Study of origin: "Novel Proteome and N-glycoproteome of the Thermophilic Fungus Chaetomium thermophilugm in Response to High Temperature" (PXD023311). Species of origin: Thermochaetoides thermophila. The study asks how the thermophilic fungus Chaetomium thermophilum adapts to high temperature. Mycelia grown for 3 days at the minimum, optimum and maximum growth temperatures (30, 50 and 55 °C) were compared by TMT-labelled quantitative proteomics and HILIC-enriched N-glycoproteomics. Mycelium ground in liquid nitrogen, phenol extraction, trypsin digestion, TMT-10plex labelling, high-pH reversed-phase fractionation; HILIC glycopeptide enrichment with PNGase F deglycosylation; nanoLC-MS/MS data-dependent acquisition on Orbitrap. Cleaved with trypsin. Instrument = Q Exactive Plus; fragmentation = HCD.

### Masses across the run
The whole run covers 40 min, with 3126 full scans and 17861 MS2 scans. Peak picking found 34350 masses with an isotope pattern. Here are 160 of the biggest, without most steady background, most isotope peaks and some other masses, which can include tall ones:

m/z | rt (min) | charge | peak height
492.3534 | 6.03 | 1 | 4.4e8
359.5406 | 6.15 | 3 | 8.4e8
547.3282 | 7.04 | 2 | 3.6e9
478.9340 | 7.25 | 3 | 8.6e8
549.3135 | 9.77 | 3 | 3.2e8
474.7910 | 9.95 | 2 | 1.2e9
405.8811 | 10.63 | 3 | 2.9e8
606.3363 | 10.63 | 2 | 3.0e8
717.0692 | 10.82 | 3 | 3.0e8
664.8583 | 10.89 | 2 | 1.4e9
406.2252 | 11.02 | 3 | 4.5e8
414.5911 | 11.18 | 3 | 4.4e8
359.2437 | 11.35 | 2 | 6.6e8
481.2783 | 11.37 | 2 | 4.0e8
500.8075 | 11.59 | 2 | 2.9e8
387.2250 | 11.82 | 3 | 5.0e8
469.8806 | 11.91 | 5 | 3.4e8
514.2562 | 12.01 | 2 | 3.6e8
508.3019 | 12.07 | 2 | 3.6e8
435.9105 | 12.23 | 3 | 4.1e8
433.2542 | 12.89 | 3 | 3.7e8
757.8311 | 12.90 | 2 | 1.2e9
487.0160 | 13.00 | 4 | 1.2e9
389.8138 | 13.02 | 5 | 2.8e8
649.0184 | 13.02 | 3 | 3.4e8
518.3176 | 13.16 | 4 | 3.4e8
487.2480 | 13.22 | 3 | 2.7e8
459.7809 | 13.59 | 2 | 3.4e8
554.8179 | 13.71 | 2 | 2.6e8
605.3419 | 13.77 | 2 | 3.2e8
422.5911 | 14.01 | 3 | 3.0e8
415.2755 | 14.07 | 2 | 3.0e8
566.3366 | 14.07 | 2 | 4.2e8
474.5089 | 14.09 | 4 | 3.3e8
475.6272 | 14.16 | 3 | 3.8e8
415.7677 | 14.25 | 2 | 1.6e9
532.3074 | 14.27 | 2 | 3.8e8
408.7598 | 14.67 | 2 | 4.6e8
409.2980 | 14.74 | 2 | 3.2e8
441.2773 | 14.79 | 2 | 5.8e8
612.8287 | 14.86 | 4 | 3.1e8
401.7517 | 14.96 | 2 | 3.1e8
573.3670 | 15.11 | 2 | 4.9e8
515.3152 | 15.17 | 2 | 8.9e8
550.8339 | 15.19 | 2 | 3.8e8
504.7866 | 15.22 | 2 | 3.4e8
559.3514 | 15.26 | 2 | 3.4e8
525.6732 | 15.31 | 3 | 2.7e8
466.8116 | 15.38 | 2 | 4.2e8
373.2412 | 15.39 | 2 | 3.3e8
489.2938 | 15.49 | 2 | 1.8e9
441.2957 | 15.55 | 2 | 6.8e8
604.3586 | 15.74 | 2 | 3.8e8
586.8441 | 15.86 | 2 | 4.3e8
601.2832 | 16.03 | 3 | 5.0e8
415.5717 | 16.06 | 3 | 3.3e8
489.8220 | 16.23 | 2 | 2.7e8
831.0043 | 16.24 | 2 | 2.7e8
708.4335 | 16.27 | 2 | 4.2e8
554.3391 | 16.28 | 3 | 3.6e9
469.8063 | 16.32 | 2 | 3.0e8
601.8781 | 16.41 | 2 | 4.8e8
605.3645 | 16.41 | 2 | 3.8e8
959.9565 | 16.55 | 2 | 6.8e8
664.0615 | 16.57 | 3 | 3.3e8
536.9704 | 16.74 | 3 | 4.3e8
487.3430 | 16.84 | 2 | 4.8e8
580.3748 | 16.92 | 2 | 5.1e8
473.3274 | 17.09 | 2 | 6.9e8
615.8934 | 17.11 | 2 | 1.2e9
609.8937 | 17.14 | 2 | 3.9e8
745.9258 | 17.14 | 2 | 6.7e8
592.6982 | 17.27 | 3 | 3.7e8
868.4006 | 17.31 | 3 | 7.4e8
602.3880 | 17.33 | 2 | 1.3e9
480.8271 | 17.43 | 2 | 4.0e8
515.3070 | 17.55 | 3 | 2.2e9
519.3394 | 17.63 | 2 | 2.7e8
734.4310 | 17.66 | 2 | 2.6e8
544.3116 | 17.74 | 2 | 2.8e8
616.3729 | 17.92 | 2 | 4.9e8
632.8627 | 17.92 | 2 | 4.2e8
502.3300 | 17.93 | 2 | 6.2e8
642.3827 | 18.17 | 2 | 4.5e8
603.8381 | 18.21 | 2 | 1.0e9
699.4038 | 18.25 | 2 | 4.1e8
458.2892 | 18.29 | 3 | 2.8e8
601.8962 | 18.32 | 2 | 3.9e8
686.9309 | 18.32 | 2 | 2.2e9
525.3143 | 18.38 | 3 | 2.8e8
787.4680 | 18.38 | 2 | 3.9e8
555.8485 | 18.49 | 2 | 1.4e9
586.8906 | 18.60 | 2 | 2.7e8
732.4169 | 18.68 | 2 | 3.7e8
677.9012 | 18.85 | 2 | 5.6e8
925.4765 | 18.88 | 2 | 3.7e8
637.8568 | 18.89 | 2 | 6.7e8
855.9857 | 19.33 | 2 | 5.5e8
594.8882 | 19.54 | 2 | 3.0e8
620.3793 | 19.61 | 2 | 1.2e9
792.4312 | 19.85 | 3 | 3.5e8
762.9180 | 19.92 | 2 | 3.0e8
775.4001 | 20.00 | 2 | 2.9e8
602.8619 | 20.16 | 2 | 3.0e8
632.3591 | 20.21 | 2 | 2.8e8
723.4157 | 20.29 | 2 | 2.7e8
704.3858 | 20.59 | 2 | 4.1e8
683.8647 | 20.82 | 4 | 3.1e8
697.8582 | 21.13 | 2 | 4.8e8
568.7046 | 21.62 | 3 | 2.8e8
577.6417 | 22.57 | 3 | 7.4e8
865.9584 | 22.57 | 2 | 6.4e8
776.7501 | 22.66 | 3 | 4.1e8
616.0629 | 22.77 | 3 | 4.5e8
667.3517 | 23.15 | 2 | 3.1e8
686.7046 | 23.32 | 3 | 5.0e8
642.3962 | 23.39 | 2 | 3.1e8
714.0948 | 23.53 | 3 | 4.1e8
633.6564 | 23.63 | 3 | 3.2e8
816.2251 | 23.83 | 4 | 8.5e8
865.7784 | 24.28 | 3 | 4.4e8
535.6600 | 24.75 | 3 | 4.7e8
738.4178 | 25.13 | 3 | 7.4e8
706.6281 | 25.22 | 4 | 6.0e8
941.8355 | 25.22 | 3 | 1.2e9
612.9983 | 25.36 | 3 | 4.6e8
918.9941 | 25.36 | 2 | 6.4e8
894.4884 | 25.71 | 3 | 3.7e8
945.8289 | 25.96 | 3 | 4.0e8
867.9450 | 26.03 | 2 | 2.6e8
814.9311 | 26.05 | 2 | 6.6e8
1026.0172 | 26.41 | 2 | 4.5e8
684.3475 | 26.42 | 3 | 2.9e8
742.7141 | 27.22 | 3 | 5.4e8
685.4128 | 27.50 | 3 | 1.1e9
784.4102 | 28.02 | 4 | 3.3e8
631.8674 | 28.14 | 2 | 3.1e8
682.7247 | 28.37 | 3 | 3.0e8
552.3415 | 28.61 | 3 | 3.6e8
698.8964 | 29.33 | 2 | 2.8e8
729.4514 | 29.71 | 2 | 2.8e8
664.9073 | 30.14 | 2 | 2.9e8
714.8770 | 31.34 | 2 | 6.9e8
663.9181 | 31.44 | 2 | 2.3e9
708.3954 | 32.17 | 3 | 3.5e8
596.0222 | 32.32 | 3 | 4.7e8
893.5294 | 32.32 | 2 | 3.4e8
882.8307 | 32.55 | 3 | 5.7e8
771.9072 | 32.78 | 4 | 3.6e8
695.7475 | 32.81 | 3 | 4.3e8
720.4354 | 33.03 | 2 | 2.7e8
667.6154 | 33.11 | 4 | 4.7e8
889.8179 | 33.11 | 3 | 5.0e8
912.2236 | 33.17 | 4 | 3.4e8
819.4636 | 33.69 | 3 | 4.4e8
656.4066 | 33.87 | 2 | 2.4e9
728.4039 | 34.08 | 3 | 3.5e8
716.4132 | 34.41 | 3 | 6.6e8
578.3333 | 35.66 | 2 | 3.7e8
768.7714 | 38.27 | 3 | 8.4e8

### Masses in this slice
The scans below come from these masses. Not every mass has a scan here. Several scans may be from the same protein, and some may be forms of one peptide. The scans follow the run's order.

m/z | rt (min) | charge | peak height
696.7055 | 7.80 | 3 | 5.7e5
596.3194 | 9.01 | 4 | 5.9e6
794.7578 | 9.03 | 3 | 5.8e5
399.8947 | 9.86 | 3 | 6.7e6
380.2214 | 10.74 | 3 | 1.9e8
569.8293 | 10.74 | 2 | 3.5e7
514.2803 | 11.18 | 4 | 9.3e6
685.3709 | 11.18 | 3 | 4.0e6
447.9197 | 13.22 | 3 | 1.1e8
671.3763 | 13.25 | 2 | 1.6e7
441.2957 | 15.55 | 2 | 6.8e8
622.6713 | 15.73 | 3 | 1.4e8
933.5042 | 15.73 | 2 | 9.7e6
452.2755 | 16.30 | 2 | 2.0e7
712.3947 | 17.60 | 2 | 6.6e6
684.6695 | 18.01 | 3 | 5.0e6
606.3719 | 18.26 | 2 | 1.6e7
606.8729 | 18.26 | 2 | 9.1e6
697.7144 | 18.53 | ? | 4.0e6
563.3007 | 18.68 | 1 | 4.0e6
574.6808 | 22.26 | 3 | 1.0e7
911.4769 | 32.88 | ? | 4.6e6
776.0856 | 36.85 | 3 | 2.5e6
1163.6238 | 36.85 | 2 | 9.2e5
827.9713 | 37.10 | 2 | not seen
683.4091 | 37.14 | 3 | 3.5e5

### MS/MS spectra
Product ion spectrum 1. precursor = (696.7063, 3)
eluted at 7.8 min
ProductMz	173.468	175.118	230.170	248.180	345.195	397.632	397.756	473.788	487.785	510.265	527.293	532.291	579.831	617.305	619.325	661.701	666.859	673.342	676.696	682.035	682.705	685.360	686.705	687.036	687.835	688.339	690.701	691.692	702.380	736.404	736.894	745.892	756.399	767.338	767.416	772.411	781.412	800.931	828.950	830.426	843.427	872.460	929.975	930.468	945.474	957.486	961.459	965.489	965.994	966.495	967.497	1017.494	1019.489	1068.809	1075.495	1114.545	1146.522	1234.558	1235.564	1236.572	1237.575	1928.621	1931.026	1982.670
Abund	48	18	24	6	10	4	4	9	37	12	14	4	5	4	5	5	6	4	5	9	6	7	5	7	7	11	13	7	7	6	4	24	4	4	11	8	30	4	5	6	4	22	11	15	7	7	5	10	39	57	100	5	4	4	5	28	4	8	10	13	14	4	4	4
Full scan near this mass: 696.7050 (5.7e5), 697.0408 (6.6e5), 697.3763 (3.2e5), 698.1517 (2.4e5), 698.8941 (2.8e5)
Interpretation: (tmt)-DSGGAK(tmt)PSSSASAPPGTR (confidence 99%)
Protein: Mediator of RNA polymerase II transcription subunit 12 (CTHT_0013970, G0S1K9, Chaetomium thermophilum)
Peak identities:
ion	m/z
y1+	175.118
cleaved tag	230.170
b1+	345.195
b6++	487.785
y5-NH3+	510.265
y5+	527.293
b8++	579.831
b5+	617.305
b10++	666.859
y7+	685.360
precursor-H2O+++	690.701
b11++	702.380
y13++	736.404
b12-H2O++	736.894
b12++	745.892
y8+	756.399
b13-H2O++	772.411
b13++	781.412
y16++	828.950
y9+	843.427
y17++	872.460
y10+	930.468
y11+	1017.494
y12+	1114.545
Probably co-isolated: (tmt)-SNTSPNMGQAR (2+), giving b3+ 532.291, b4+ 619.325, b7+ 961.459, y10+ 1075.495

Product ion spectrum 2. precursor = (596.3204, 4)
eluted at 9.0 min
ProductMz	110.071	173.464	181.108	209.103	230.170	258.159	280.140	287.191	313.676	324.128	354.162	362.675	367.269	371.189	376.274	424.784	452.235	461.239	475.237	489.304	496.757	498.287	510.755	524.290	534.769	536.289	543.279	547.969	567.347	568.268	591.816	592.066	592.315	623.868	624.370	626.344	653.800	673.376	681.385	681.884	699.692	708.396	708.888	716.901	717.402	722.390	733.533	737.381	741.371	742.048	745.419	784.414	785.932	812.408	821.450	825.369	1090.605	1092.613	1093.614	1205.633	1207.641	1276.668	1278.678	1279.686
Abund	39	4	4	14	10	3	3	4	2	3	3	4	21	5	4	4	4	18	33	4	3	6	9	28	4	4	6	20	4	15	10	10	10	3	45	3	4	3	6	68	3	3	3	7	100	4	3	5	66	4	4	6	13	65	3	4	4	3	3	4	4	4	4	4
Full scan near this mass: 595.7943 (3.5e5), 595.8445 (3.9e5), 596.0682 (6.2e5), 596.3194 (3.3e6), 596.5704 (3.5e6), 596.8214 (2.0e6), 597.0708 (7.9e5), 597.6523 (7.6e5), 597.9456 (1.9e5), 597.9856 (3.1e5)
Interpretation: (tmt)-GPNQDAHADGGGVEDK(tmt)K(tmt) (confidence 99%)
Protein: Rab GTPase activator-like protein (CTHT_0029820, G0S8G7, Chaetomium thermophilum)
Peak identities:
ion	m/z
immonium H	110.071
internal AH-CO	181.108
internal AH	209.103
cleaved tag	230.170
internal AHA	280.140
b1+	287.191
internal DAH	324.128
y2++	367.269
y1+	376.274
y3++	424.784
b7++	475.237
y4++	489.304
b3+	498.287
b8++	510.755
y11+++	524.290
y12+++	547.969
y6++	567.347
b9++	568.268
precursor-H2O++++	591.816
precursor-NH3++++	592.066
precursor-NH3++++ isotope	592.315
y8++	624.370
b4+	626.344
b12++	653.800
y9-NH3++	673.376
y9++	681.884
y10-H2O++	708.396
y10-NH3++	708.888
y10++	717.402
y2+	733.533
b5+	741.371
a6+	784.414
y11++	785.932
b6+	812.408
y12++	821.450
b15++	825.369

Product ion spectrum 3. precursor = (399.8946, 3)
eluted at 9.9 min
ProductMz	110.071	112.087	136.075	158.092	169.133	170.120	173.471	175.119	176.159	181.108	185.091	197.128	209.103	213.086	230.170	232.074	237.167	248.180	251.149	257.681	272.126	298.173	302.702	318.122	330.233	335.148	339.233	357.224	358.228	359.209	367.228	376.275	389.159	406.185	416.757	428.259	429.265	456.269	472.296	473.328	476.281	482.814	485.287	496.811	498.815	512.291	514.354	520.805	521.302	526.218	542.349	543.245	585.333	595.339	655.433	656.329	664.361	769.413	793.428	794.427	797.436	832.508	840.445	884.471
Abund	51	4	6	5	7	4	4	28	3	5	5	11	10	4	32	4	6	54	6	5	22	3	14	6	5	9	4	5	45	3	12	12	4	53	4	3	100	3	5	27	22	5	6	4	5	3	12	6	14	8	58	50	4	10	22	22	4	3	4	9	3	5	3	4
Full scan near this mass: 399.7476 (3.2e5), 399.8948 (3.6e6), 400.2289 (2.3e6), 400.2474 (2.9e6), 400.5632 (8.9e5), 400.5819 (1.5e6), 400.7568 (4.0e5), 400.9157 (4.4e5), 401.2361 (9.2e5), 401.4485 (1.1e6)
Interpretation: (tmt)-QAILHAC(cam)R (confidence 99%)
Protein: Rab GTPase activator-like protein (CTHT_0029820, G0S8G7, Chaetomium thermophilum)
Peak identities:
ion	m/z
immonium H	110.071
immonium R-NH3	112.087
y1-NH3+	158.092
y1+	175.119
internal HA-CO	181.108
internal HA	209.103
cleaved tag	230.170
internal AC(cam)	232.074
internal LH	251.149
y4++	272.126
y2-NH3+	318.122
a1+	330.233
y2+	335.148
b1+	358.228
y3-NH3+	389.159
y3+	406.185
b2+	429.265
a3+	514.354
y4-NH3+	526.218
b3+	542.349
y4+	543.245
b4+	655.433
y5+	656.329
y6+	769.413
y7+	840.445

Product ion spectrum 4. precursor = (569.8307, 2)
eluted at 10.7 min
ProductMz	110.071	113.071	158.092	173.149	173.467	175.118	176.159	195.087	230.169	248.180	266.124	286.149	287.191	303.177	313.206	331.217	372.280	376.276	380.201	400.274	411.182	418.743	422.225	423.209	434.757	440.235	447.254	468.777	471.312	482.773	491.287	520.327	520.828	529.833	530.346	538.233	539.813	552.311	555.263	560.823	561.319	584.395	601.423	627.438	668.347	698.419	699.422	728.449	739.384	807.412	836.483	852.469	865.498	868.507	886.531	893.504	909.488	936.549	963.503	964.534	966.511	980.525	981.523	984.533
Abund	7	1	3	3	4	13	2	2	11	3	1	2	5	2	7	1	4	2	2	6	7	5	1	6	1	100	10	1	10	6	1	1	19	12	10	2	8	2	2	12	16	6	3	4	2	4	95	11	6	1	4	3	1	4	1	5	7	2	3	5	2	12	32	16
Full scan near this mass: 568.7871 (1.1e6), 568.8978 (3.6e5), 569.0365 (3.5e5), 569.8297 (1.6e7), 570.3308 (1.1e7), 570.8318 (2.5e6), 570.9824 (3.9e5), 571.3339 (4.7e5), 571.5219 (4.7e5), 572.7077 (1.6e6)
Interpretation: (tmt)-GLALDHGAR (confidence 99%)
Protein: T-complex protein 1 subunit zeta (CTHT_0019120, G0S2Z9, Chaetomium thermophilum)
Peak identities:
ion	m/z
immonium H	110.071
y1-NH3+	158.092
y1+	175.118
internal HG	195.087
cleaved tag	230.169
internal HGA	266.124
y3-NH3+	286.149
b1+	287.191
y3+	303.177
a2+	372.280
b2+	400.274
b6++	418.743
y4-H2O+	422.225
y4-NH3+	423.209
y4+	440.235
b7++	447.254
b3+	471.312
b8++	482.773
y5-NH3+	538.233
y5+	555.263
precursor-H2O++	560.823
precursor-NH3++	561.319
b4+	584.395
y6+	668.347
b5+	699.422
y7+	739.384
b6+	836.483
y8+	852.469
b7+	893.504
a8+	936.549
b8+	964.534

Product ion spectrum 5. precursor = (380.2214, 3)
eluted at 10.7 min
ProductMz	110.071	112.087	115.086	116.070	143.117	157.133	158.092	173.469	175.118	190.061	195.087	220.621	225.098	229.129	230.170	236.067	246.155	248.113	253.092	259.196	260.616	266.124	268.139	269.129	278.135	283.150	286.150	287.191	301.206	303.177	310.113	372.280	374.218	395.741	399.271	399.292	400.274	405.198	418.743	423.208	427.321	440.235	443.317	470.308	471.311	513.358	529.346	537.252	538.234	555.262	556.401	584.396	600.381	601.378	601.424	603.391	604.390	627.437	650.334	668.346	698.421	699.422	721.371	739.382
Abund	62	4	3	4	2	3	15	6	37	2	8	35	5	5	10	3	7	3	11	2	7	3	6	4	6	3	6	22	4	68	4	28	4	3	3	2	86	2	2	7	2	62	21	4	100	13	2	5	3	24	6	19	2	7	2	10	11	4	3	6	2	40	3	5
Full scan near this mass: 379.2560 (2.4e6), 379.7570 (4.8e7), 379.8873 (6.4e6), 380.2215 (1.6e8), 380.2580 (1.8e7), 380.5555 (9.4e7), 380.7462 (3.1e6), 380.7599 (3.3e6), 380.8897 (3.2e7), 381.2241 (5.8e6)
Same neutral mass as scan 4, at another charge and at about the same time. Shared peaks include scan 4's b5+, b6++, y1+, y3+, y4+, y5+, y6+ and y7+.
Interpretation: (tmt)-GLALDHGAR (confidence 99%)
Protein: T-complex protein 1 subunit zeta (CTHT_0019120, G0S2Z9, Chaetomium thermophilum)
Peak identities:
ion	m/z
immonium H	110.071
immonium R-NH3	112.087
y1-NH3+	158.092
y1+	175.118
internal HG	195.087
y4++	220.621
internal DH-CO	225.098
y2-NH3+	229.129
cleaved tag	230.170
y2+	246.155
internal DH	253.092
a1+	259.196
internal HGA	266.124
y5-H2O++	269.129
y5++	278.135
y3-NH3+	286.150
b1+	287.191
y3+	303.177
internal DHG	310.113
a2+	372.280
precursor-H2O+++	374.218
b2+	400.274
b6++	418.743
y4-NH3+	423.208
y4+	440.235
a3+	443.317
b3+	471.311
y5-H2O+	537.252
y5-NH3+	538.234
y5+	555.262
a4+	556.401
b4+	584.396
y6-H2O+	650.334
y6+	668.346
b5+	699.422
y7-H2O+	721.371
y7+	739.382

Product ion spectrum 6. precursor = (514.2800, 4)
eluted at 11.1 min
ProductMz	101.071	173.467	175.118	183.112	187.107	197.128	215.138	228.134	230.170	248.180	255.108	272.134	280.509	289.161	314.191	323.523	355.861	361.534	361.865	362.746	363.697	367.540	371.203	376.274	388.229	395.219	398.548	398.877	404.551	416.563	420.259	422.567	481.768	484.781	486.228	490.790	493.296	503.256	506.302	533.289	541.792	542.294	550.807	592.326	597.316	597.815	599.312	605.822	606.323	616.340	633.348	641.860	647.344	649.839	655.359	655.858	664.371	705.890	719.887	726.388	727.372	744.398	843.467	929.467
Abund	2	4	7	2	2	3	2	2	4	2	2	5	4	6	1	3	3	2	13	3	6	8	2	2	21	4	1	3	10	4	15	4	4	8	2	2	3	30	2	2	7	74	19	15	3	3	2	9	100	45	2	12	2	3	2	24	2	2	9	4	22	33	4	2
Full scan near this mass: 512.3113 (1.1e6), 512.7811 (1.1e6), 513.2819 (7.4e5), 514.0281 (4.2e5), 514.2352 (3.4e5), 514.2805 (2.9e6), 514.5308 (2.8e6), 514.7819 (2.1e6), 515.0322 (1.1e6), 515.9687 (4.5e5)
Interpretation: (tmt)-HK(tmt)DEDQVQLDVNR (confidence 99%)
Protein: Rab GTPase activator-like protein (CTHT_0029820, G0S8G7, Chaetomium thermophilum)
Peak identities:
ion	m/z
immonium Q	101.071
y1+	175.118
internal QV	228.134
cleaved tag	230.170
y2-NH3+	272.134
b3+++	280.509
y2+	289.161
b4+++	323.523
b5+++	361.865
b2++	362.746
y6-H2O++	363.697
y3-NH3+	371.203
y3+	388.229
b6+++	404.551
b3++	420.259
b4++	484.781
y4-NH3+	486.228
y4+	503.256
b5-H2O++	533.289
b5++	542.294
b6-H2O++	597.316
b6-NH3++	597.815
y5-NH3+	599.312
b6++	606.323
y5+	616.340
b7-NH3++	647.344
b7++	655.858
b8++	719.887
y6-H2O+	726.388
y6-NH3+	727.372
y6+	744.398
y7+	843.467

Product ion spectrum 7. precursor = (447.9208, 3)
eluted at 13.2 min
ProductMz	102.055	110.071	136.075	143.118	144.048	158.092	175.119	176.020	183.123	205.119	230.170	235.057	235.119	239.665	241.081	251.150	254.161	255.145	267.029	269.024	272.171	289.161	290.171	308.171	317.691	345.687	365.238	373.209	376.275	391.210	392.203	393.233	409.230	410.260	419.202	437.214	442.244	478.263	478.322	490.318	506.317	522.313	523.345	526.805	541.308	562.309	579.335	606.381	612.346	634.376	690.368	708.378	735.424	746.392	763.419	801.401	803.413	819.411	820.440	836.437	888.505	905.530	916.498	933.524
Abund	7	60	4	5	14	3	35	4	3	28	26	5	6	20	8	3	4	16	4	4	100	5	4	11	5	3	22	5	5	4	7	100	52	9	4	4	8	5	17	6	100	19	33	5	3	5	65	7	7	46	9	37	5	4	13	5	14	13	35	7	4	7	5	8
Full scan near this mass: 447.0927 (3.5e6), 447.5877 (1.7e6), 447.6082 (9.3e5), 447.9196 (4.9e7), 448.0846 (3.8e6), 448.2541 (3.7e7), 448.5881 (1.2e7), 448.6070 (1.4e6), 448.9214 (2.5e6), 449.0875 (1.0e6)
Interpretation: (tmt)-YIQEGLHPR (confidence 99%)
Protein: T-complex protein 1 subunit zeta (CTHT_0019120, G0S2Z9, Chaetomium thermophilum)
Peak identities:
ion	m/z
immonium E	102.055
immonium H	110.071
immonium Y	136.075
y1-NH3+	158.092
y1+	175.119
y3++	205.119
cleaved tag	230.170
internal HP	235.119
internal LH	251.150
y2-H2O+	254.161
y2-NH3+	255.145
y2+	272.171
y5++	290.171
internal GLH	308.171
y6-H2O++	345.687
a1+	365.238
y3-NH3+	392.203
b1+	393.233
y3+	409.230
internal EGLH	437.214
precursor-NH3+++	442.244
a2+	478.322
b2+	506.317
y4+	522.313
y5-NH3+	562.309
y5+	579.335
a3+	606.381
b3+	634.376
y6-H2O+	690.368
y6+	708.378
a4+	735.424
b4-NH3+	746.392
b4+	763.419
b5-NH3+	803.413
y7-NH3+	819.411
b5+	820.440
y7+	836.437
a6+	905.530
b6-NH3+	916.498
b6+	933.524

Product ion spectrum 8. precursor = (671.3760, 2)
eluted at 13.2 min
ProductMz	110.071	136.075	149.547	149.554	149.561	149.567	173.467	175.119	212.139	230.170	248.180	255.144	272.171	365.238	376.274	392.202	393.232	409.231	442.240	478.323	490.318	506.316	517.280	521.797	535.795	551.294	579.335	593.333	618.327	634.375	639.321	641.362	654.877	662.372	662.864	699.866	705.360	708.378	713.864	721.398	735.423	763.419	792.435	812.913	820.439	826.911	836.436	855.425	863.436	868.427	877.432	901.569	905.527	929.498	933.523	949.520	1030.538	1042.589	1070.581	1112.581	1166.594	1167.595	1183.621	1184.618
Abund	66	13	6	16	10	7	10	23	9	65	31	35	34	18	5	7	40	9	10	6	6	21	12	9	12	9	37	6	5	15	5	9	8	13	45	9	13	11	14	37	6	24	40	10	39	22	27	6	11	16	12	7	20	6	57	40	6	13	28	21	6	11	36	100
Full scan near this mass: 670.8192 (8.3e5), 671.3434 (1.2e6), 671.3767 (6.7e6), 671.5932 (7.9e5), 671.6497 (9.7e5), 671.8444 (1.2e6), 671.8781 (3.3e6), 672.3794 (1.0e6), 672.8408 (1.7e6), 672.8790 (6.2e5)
Same neutral mass as scan 7, in a different charge state and at about the same time. Shared peaks include scan 7's b5+, b6+, y1+, y2+, y3+, y5+, y6+ and y7+.
Interpretation: (tmt)-YIQEGLHPR (confidence 99%)
Protein: T-complex protein 1 subunit zeta (CTHT_0019120, G0S2Z9, Chaetomium thermophilum)
Peak identities:
ion	m/z
immonium H	110.071
immonium Y	136.075
y1+	175.119
cleaved tag	230.170
y2-NH3+	255.144
y2+	272.171
a1+	365.238
y3-NH3+	392.202
b1+	393.232
y3+	409.231
a2+	478.323
b2+	506.316
b7++	535.795
y5+	579.335
b3+	634.375
precursor-H2O++	662.372
precursor-NH3++	662.864
y6+	708.378
a4+	735.423
b4+	763.419
b5+	820.439
y7+	836.436
a6+	905.527
b6+	933.523
y8+	949.520
a7+	1042.589
b7+	1070.581

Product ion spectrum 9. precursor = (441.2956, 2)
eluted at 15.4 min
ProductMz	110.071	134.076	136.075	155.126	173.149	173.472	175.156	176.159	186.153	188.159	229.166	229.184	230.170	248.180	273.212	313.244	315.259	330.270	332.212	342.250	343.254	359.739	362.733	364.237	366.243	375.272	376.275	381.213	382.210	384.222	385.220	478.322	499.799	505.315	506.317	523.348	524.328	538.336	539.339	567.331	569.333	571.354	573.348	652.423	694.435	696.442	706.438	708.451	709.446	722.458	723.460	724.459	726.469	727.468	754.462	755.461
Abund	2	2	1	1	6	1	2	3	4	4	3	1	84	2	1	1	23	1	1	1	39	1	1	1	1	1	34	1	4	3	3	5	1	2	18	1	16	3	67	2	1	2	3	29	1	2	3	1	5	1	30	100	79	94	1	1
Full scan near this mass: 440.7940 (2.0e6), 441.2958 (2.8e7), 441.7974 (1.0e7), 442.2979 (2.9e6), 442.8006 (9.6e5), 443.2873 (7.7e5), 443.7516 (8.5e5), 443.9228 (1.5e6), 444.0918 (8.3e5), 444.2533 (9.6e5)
Interpretation: no reliable match

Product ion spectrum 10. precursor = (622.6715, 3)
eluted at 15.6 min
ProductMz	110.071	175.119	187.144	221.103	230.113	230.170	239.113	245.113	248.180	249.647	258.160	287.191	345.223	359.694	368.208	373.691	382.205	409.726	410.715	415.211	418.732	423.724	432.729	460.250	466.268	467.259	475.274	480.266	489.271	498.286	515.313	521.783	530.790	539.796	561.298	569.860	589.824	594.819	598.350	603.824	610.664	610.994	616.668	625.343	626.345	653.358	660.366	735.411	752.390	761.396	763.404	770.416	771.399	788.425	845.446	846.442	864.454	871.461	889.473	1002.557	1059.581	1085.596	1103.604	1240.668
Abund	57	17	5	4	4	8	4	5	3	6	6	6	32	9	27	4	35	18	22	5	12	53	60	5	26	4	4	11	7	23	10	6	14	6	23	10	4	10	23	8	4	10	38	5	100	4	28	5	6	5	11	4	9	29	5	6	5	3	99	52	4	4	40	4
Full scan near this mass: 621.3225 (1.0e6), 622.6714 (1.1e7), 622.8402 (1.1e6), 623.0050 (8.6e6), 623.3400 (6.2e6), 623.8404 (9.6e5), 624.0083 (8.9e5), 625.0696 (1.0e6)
Interpretation: (tmt)-GPNQHTITQVTDAVR (confidence 99%)
Protein: T-complex protein 1 subunit zeta (CTHT_0019120, G0S2Z9, Chaetomium thermophilum)
Peak identities:
ion	m/z
immonium H	110.071
y1+	175.119
internal HT-H2O	221.103
internal TQ	230.113
cleaved tag	230.170
internal HT	239.113
b1+	287.191
y3+	345.223
b5-NH3++	373.691
b5++	382.205
b6-H2O++	423.724
b6++	432.729
y4+	460.250
b7-H2O++	480.266
b7++	489.271
b3+	498.286
b8-H2O++	530.790
b8++	539.796
y5+	561.298
b9-H2O++	594.819
a4+	598.350
b9++	603.824
precursor-H2O+++	616.668
b4+	626.345
b10++	653.358
y6+	660.366
a5+	735.411
b12-H2O++	752.390
b12++	761.396
b5+	763.404
y7-H2O+	770.416
y7-NH3+	771.399
y7+	788.425
b14++	846.442
b6+	864.454
y8-H2O+	871.461
y8+	889.473
y9+	1002.557
y10-H2O+	1085.596
y10+	1103.604
y11+	1240.668

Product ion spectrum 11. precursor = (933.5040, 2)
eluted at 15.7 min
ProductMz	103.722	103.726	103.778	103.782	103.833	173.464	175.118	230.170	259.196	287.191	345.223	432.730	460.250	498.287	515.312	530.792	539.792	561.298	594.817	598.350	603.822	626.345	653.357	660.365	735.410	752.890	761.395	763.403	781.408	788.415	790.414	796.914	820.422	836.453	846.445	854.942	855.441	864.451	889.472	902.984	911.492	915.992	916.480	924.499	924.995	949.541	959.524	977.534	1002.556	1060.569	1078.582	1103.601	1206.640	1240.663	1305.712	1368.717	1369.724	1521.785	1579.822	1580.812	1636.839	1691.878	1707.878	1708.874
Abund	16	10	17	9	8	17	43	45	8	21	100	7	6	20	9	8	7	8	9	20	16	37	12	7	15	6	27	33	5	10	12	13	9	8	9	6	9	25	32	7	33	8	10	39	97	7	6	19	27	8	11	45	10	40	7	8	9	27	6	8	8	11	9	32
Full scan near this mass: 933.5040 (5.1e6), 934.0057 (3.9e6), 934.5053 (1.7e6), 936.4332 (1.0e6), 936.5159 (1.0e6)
The same neutral mass as scan 10, at another charge and at about the same time. Recurring here: that scan's y3+, y4+, y5+, y6+, y8+, y9+, y10+ and y11+.
Interpretation: (tmt)-GPNQHTITQVTDAVR (confidence 99%)
Protein: T-complex protein 1 subunit zeta (CTHT_0019120, G0S2Z9, Chaetomium thermophilum)
Peak identities:
ion	m/z
y1+	175.118
cleaved tag	230.170
a1+	259.196
b1+	287.191
y3+	345.223
y4+	460.250
b3+	498.287
b8-H2O++	530.792
b8++	539.792
y5+	561.298
b9-H2O++	594.817
a4+	598.350
b9++	603.822
b4+	626.345
b10++	653.357
y6+	660.365
a5+	735.410
b12++	761.395
b5+	763.403
y14-H2O++	781.408
y14++	790.414
b13++	796.914
a6+	836.453
b14++	846.445
b6+	864.451
y8+	889.472
precursor-H2O++	924.499
precursor-NH3++	924.995
a7+	949.541
b7-H2O+	959.524
b7+	977.534
y9+	1002.556
b8-H2O+	1060.569
b8+	1078.582
y10+	1103.601
b9+	1206.640
y11+	1240.663
b10+	1305.712
y12+	1368.717
y12+ isotope	1369.724
b12+	1521.785
y14+	1579.822
y14+ isotope	1580.812
b14+	1691.878

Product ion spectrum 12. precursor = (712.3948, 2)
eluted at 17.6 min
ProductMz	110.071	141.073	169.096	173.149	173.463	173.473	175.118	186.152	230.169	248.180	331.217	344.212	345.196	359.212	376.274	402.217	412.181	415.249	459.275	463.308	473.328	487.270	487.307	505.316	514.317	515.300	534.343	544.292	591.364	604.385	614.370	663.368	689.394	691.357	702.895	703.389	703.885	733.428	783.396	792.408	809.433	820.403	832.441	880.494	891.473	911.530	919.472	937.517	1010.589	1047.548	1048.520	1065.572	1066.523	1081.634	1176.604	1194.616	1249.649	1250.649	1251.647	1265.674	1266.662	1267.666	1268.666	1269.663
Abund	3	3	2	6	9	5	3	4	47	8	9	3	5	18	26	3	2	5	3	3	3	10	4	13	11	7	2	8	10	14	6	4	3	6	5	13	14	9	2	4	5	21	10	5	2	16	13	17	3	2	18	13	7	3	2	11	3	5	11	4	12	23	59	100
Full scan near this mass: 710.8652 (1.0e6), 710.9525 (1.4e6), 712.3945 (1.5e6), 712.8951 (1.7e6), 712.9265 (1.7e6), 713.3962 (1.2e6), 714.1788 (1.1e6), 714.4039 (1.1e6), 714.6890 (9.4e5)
Interpretation: (tmt)-EQGFEVEK(tmt) (confidence 99%)
Protein: Protein N-terminal and lysine N-methyltransferase EFM7 (EFM7, G0SAL1, Chaetomium thermophilum)
Peak identities:
ion	m/z
cleaved tag	230.169
a1+	331.217
b1+	359.212
y1+	376.274
a2+	459.275
b2+	487.270
y2-H2O+	487.307
y2+	505.316
b3+	544.292
y3+	604.385
a4+	663.368
b4+	691.357
precursor-H2O++	703.389
precursor-NH3++	703.885
y4+	733.428
a5+	792.408
b5+	820.403
y5+	880.494
a6+	891.473
b6+	919.472
y6+	937.517
b7+	1048.520
y7+	1065.572

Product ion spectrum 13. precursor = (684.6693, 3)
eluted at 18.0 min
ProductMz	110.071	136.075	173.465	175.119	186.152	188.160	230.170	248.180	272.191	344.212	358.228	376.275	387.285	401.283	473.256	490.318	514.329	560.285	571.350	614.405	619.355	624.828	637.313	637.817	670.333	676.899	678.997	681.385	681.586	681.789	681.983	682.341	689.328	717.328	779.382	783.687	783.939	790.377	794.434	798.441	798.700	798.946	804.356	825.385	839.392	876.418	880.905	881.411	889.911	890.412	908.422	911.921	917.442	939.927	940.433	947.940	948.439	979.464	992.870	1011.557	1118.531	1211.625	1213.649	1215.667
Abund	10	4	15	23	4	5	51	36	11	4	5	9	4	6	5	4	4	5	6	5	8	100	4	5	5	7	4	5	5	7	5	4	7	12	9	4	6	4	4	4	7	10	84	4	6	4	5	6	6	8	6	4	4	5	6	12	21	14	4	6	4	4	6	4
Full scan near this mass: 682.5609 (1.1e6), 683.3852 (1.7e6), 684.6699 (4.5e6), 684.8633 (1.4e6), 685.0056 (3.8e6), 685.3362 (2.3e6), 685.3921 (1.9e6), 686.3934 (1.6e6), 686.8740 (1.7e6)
Interpretation: (tmt)-NESEDLRAEC(cam)PFTVR (confidence 99%)
Protein: BAH domain-containing protein (CTHT_0057400, G0SCI9, Chaetomium thermophilum)
Peak identities:
ion	m/z
y1+	175.119
cleaved tag	230.170
b1+	344.212
b2+	473.256
b3+	560.285
y5+	619.355
y10++	624.828
b9++	637.313
b9++ isotope	637.817
precursor-NH3+++	678.997
y11++	682.341
b4+	689.328
b10++	717.328
y6+	779.382
y13++	790.377
b5+	804.356
b12++	839.392
b13-H2O++	880.905
b13-H2O++ isotope	881.411
b13++	889.911
y7-H2O+	890.412
y7+	908.422
b6+	917.442
y8+	979.464
y9-NH3+	1118.531

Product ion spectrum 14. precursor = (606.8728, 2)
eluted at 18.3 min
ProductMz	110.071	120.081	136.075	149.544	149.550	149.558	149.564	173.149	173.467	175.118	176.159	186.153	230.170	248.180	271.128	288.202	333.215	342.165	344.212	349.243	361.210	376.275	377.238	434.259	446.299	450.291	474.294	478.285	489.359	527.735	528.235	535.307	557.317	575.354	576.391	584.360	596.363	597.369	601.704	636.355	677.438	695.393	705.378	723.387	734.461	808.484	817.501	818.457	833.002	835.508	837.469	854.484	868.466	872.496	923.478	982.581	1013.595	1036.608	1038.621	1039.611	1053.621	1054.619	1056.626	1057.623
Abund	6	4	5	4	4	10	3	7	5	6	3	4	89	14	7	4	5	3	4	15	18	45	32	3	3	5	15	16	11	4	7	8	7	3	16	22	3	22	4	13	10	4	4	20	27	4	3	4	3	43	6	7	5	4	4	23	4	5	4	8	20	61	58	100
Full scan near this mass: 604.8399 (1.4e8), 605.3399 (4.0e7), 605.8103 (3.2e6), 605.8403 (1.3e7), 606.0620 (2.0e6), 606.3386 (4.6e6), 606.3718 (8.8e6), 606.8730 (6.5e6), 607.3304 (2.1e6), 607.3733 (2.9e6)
Interpretation: (tmt)-FTGTSIK(tmt) at M+1 (confidence 99%)
Protein: Putative oxysterol binding protein (CTHT_0017390, G0S2I9, Chaetomium thermophilum)
Peak identities:
ion	m/z
immonium F	120.081
cleaved tag	230.170
a1+	349.243
y1+	376.275
b1+	377.238
a2+	450.291
b2+	478.285
y2+	489.359
b3+	535.307
y3+	576.391
precursor-H2O++	597.369
b4+	636.355
y4+	677.438
a5+	695.393
b5-H2O+	705.378
b5+	723.387
y5+	734.461
y6-H2O+	817.501
b6-H2O+	818.457
y6+	835.508

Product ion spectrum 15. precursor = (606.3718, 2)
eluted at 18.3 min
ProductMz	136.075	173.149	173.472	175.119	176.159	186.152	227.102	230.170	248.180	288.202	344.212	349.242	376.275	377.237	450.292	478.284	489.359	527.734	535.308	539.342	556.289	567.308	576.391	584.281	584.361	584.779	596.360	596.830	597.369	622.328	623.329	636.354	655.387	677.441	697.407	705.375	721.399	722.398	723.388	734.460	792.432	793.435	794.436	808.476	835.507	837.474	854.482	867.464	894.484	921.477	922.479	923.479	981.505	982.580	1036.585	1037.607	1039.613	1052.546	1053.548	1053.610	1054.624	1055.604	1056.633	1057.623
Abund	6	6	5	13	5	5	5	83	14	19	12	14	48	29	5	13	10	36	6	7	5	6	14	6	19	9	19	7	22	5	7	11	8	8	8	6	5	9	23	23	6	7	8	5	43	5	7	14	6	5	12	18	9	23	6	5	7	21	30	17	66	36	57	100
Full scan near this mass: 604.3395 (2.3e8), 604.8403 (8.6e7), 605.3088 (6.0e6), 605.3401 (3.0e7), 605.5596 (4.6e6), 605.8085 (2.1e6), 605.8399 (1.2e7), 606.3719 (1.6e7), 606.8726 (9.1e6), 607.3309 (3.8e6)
Interpretation: (tmt)-FTGTSIK(tmt) (confidence 99%)
Protein: Putative oxysterol binding protein (CTHT_0017390, G0S2I9, Chaetomium thermophilum)
Peak identities:
ion	m/z
cleaved tag	230.170
a1+	349.242
y1+	376.275
b1+	377.237
a2+	450.292
b2+	478.284
y2+	489.359
b3+	535.308
y3+	576.391
precursor-H2O++	597.369
b4+	636.354
y4+	677.441
b5-H2O+	705.375
b5+	723.388
y5+	734.460
y6+	835.507

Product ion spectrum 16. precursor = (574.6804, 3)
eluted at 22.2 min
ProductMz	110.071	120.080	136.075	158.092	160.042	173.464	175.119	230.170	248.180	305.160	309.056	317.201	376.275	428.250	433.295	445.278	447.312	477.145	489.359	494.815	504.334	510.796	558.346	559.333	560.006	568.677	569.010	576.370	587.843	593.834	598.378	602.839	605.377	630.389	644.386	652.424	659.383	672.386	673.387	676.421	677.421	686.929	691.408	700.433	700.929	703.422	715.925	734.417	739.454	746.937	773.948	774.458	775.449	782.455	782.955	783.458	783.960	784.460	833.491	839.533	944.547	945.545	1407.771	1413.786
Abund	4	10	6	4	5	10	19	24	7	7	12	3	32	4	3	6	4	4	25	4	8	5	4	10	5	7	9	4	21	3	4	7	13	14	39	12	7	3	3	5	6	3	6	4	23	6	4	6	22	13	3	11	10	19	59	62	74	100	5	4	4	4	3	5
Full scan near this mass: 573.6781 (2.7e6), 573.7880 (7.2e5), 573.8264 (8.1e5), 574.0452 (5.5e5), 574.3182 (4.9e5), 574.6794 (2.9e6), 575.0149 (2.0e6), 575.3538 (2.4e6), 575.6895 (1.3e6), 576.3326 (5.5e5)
Interpretation: (tmt)-STNK(tmt)VEGIIFR (confidence 99%)
Protein: Putative oxysterol binding protein (CTHT_0017390, G0S2I9, Chaetomium thermophilum)
Peak identities:
ion	m/z
immonium F	120.080
y1-NH3+	158.092
y1+	175.119
cleaved tag	230.170
y2-NH3+	305.160
b1+	317.201
b4++	445.278
b5++	494.815
b6++	559.333
precursor-H2O+++	568.677
precursor-NH3+++	569.010
b7++	587.843
y5+	605.377
b8++	644.386
b9++	700.929
y10++	703.422
y6+	734.417
b10++	774.458
y7+	833.491

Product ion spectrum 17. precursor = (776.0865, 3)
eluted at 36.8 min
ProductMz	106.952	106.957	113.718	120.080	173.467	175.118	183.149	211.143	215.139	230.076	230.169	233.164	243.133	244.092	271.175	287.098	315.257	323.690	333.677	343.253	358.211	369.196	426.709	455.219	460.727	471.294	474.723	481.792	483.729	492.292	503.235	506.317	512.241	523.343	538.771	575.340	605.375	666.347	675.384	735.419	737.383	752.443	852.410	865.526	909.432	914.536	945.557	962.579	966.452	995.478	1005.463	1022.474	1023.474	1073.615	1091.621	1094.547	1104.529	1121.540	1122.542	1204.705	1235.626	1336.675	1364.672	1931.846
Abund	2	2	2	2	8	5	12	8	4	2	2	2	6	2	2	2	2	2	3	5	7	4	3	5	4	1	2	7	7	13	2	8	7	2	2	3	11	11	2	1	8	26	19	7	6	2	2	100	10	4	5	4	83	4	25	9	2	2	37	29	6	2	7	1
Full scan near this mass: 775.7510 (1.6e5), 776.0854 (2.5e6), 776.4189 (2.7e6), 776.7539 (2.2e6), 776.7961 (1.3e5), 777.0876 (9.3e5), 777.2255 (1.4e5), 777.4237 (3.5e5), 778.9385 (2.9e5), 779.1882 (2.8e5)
Interpretation: (tmt)-LYC(cam)ADGGGVLEPIFIGFLR (confidence 99%)
Protein: Isoleucine--tRNA ligase, mitochondrial (CTHT_0073700, G0SHX4, Chaetomium thermophilum)
Peak identities:
ion	m/z
immonium F	120.080
y1+	175.118
internal PI-CO	183.149
internal PI	211.143
internal LE-CO	215.139
internal DGG	230.076
cleaved tag	230.169
internal LE	243.133
internal ADG	244.092
y2-NH3+	271.175
internal DGGG	287.098
a1+	315.257
b1+	343.253
internal PIF	358.211
internal PIFI	471.294
y8++	481.792
y4+	492.292
b2+	506.317
y5+	605.375
b3+	666.347
internal PIFIGF	675.384
y6-NH3+	735.419
b4+	737.383
y6+	752.443
b5+	852.410
y7+	865.526
b6+	909.432
y8-NH3+	945.557
y8+	962.579
b7+	966.452
a8+	995.478
b8-H2O+	1005.463
b8+	1023.474
y9-H2O+	1073.615
y9+	1091.621
a9+	1094.547
b9-H2O+	1104.529
b9+	1122.542
y10+	1204.705
b10+	1235.626
a11+	1336.675
b11+	1364.672

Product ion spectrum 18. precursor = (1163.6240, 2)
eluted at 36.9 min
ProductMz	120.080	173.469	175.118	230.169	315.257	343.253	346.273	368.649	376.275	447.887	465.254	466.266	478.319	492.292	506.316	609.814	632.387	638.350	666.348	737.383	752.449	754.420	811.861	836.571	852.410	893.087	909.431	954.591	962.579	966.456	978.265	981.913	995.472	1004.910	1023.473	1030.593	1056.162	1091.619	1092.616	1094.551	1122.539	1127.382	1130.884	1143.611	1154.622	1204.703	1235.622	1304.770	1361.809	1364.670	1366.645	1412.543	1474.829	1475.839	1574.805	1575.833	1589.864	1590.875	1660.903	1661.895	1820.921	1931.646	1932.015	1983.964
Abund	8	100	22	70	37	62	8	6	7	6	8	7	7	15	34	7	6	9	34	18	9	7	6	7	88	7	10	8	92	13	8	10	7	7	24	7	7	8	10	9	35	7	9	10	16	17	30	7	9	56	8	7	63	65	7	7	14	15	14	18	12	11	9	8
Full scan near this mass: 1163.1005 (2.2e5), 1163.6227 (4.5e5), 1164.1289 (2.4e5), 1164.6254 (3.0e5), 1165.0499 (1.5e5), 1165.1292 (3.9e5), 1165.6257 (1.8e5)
The same neutral mass as scan 17, in a different charge state and at about the same time. The peaks in common include scan 17's b10+, b11+, y1+, y4+, y6+, y8+, y9+ and y10+.
Interpretation: (tmt)-LYC(cam)ADGGGVLEPIFIGFLR (confidence 99%)
Protein: Isoleucine--tRNA ligase, mitochondrial (CTHT_0073700, G0SHX4, Chaetomium thermophilum)
Peak identities:
ion	m/z
immonium F	120.080
y1+	175.118
cleaved tag	230.169
a1+	315.257
b1+	343.253
a2+	478.319
y4+	492.292
b2+	506.316
a3+	638.350
b3+	666.348
b4+	737.383
y6+	752.449
b5+	852.410
b6+	909.431
y8+	962.579
b7+	966.456
a8+	995.472
b8+	1023.473
y9+	1091.619
y9+ isotope	1092.616
a9+	1094.551
b9+	1122.539
precursor-H2O++	1154.622
y10+	1204.703
b10+	1235.622
b11+	1364.670
y14+	1474.829
y14+ isotope	1475.839
b13+	1574.805
y15+	1589.864
y15+ isotope	1590.875
y16+	1660.903
y16+ isotope	1661.895
y17+	1820.921

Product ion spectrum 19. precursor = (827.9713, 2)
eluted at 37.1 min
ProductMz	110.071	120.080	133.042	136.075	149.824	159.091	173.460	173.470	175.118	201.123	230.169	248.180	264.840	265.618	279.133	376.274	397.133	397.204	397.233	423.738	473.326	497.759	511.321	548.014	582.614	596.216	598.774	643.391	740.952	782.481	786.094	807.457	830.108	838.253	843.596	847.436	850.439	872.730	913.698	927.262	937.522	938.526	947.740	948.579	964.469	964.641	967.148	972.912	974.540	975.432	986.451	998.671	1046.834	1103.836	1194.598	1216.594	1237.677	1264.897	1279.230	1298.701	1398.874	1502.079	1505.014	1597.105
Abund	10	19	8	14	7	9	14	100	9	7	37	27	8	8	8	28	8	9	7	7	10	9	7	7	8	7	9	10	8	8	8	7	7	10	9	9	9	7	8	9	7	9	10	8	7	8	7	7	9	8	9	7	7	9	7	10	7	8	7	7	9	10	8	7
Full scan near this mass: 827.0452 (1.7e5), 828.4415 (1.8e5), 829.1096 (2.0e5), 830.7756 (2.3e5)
Interpretation: no peptide assigned

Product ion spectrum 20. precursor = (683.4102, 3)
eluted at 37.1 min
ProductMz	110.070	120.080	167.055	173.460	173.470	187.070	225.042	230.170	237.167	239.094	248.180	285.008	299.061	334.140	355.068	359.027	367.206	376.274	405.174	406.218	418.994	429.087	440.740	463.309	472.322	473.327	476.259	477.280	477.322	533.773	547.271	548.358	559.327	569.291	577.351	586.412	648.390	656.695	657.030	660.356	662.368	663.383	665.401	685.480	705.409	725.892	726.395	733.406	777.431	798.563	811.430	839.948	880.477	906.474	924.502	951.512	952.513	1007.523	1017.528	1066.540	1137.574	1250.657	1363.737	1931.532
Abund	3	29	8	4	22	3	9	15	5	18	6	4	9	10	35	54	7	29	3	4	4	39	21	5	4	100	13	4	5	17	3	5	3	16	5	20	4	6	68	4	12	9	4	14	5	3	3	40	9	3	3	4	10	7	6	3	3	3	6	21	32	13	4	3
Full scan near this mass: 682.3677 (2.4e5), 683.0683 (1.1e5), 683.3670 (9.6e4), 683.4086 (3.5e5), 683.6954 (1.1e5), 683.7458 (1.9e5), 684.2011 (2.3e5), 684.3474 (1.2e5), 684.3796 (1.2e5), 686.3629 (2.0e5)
Interpretation: (tmt)-FGVEAFADALLVIPK(tmt) (confidence 99%)
Protein: T-complex protein 1 subunit zeta (CTHT_0019120, G0S2Z9, Chaetomium thermophilum)
Peak identities:
ion	m/z
immonium F	120.080
cleaved tag	230.170
y2++	237.167
internal FAD	334.140
y1+	376.274
internal AFAD	405.174
y2+	473.327
y3+	586.412
b4+	662.368
y4+	685.480
a5+	705.409
b5+	733.406
y5+	798.563
b6+	880.477
b7+	951.512
b7+ isotope	952.513
b8+	1066.540
b9+	1137.574
b10+	1250.657
b11+	1363.737

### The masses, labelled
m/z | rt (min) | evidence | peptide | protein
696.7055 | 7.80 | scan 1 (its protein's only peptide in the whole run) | (tmt)-DSGGAK(tmt)PSSSASAPPGTR | Mediator of RNA polymerase II transcription subunit 12 (G0S1K9) (rests on one peptide)
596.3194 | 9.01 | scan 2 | (tmt)-GPNQDAHADGGGVEDK(tmt)K(tmt) | Rab GTPase activator-like protein (G0S8G7)
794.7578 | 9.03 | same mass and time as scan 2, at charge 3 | (tmt)-GPNQDAHADGGGVEDK(tmt)K(tmt) | Rab GTPase activator-like protein (G0S8G7)
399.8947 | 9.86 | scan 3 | (tmt)-QAILHAC(cam)R | Rab GTPase activator-like protein (G0S8G7)
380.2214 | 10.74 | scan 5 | (tmt)-GLALDHGAR | T-complex protein 1 subunit zeta (G0S2Z9)
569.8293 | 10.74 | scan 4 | (tmt)-GLALDHGAR | T-complex protein 1 subunit zeta (G0S2Z9)
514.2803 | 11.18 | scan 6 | (tmt)-HK(tmt)DEDQVQLDVNR | Rab GTPase activator-like protein (G0S8G7)
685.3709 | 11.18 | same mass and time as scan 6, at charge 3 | (tmt)-HK(tmt)DEDQVQLDVNR | Rab GTPase activator-like protein (G0S8G7)
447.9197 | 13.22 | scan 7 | (tmt)-YIQEGLHPR | T-complex protein 1 subunit zeta (G0S2Z9)
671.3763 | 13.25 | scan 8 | (tmt)-YIQEGLHPR | T-complex protein 1 subunit zeta (G0S2Z9)
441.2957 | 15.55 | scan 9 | not assigned | -
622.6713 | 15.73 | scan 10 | (tmt)-GPNQHTITQVTDAVR | T-complex protein 1 subunit zeta (G0S2Z9)
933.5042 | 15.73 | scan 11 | (tmt)-GPNQHTITQVTDAVR | T-complex protein 1 subunit zeta (G0S2Z9)
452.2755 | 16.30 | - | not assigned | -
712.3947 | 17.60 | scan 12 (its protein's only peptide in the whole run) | (tmt)-EQGFEVEK(tmt) | EFM7 (rests on one peptide)
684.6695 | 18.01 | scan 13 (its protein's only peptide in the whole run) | (tmt)-NESEDLRAEC(cam)PFTVR | BAH domain-containing protein (G0SCI9) (rests on one peptide)
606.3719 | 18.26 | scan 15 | (tmt)-FTGTSIK(tmt) | Putative oxysterol binding protein (G0S2I9)
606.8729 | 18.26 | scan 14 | (tmt)-FTGTSIK(tmt) at M+1 | Putative oxysterol binding protein (G0S2I9)
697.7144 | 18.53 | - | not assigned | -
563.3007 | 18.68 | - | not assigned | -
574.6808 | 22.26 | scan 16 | (tmt)-STNK(tmt)VEGIIFR | Putative oxysterol binding protein (G0S2I9)
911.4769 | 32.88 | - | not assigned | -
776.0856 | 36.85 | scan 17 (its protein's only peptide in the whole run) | (tmt)-LYC(cam)ADGGGVLEPIFIGFLR | Isoleucine--tRNA ligase, mitochondrial (G0SHX4) (rests on one peptide)
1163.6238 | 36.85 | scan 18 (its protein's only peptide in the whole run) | (tmt)-LYC(cam)ADGGGVLEPIFIGFLR | Isoleucine--tRNA ligase, mitochondrial (G0SHX4) (rests on one peptide)
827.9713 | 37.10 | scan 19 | not assigned | -
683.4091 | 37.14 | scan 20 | (tmt)-FGVEAFADALLVIPK(tmt) | T-complex protein 1 subunit zeta (G0S2Z9)

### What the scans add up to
- Scans 2, 3 and 6: 3 peptides of Rab GTPase activator-like protein (CTHT_0029820, G0S8G7, Chaetomium thermophilum). These scans cover residues 33-57 and 126-138 of its 472 residues.
- Scans 4, 5, 7, 8, 10, 11 and 20: 4 peptides of T-complex protein 1 subunit zeta (CTHT_0019120, G0S2Z9, Chaetomium thermophilum). These scans cover residues 109-117, 209-217, 379-393 and 438-452 of its 546 residues.
- Scans 14, 15 and 16: 2 peptides of Putative oxysterol binding protein (CTHT_0017390, G0S2I9, Chaetomium thermophilum). These scans cover residues 225-231 and 302-312 of its 565 residues.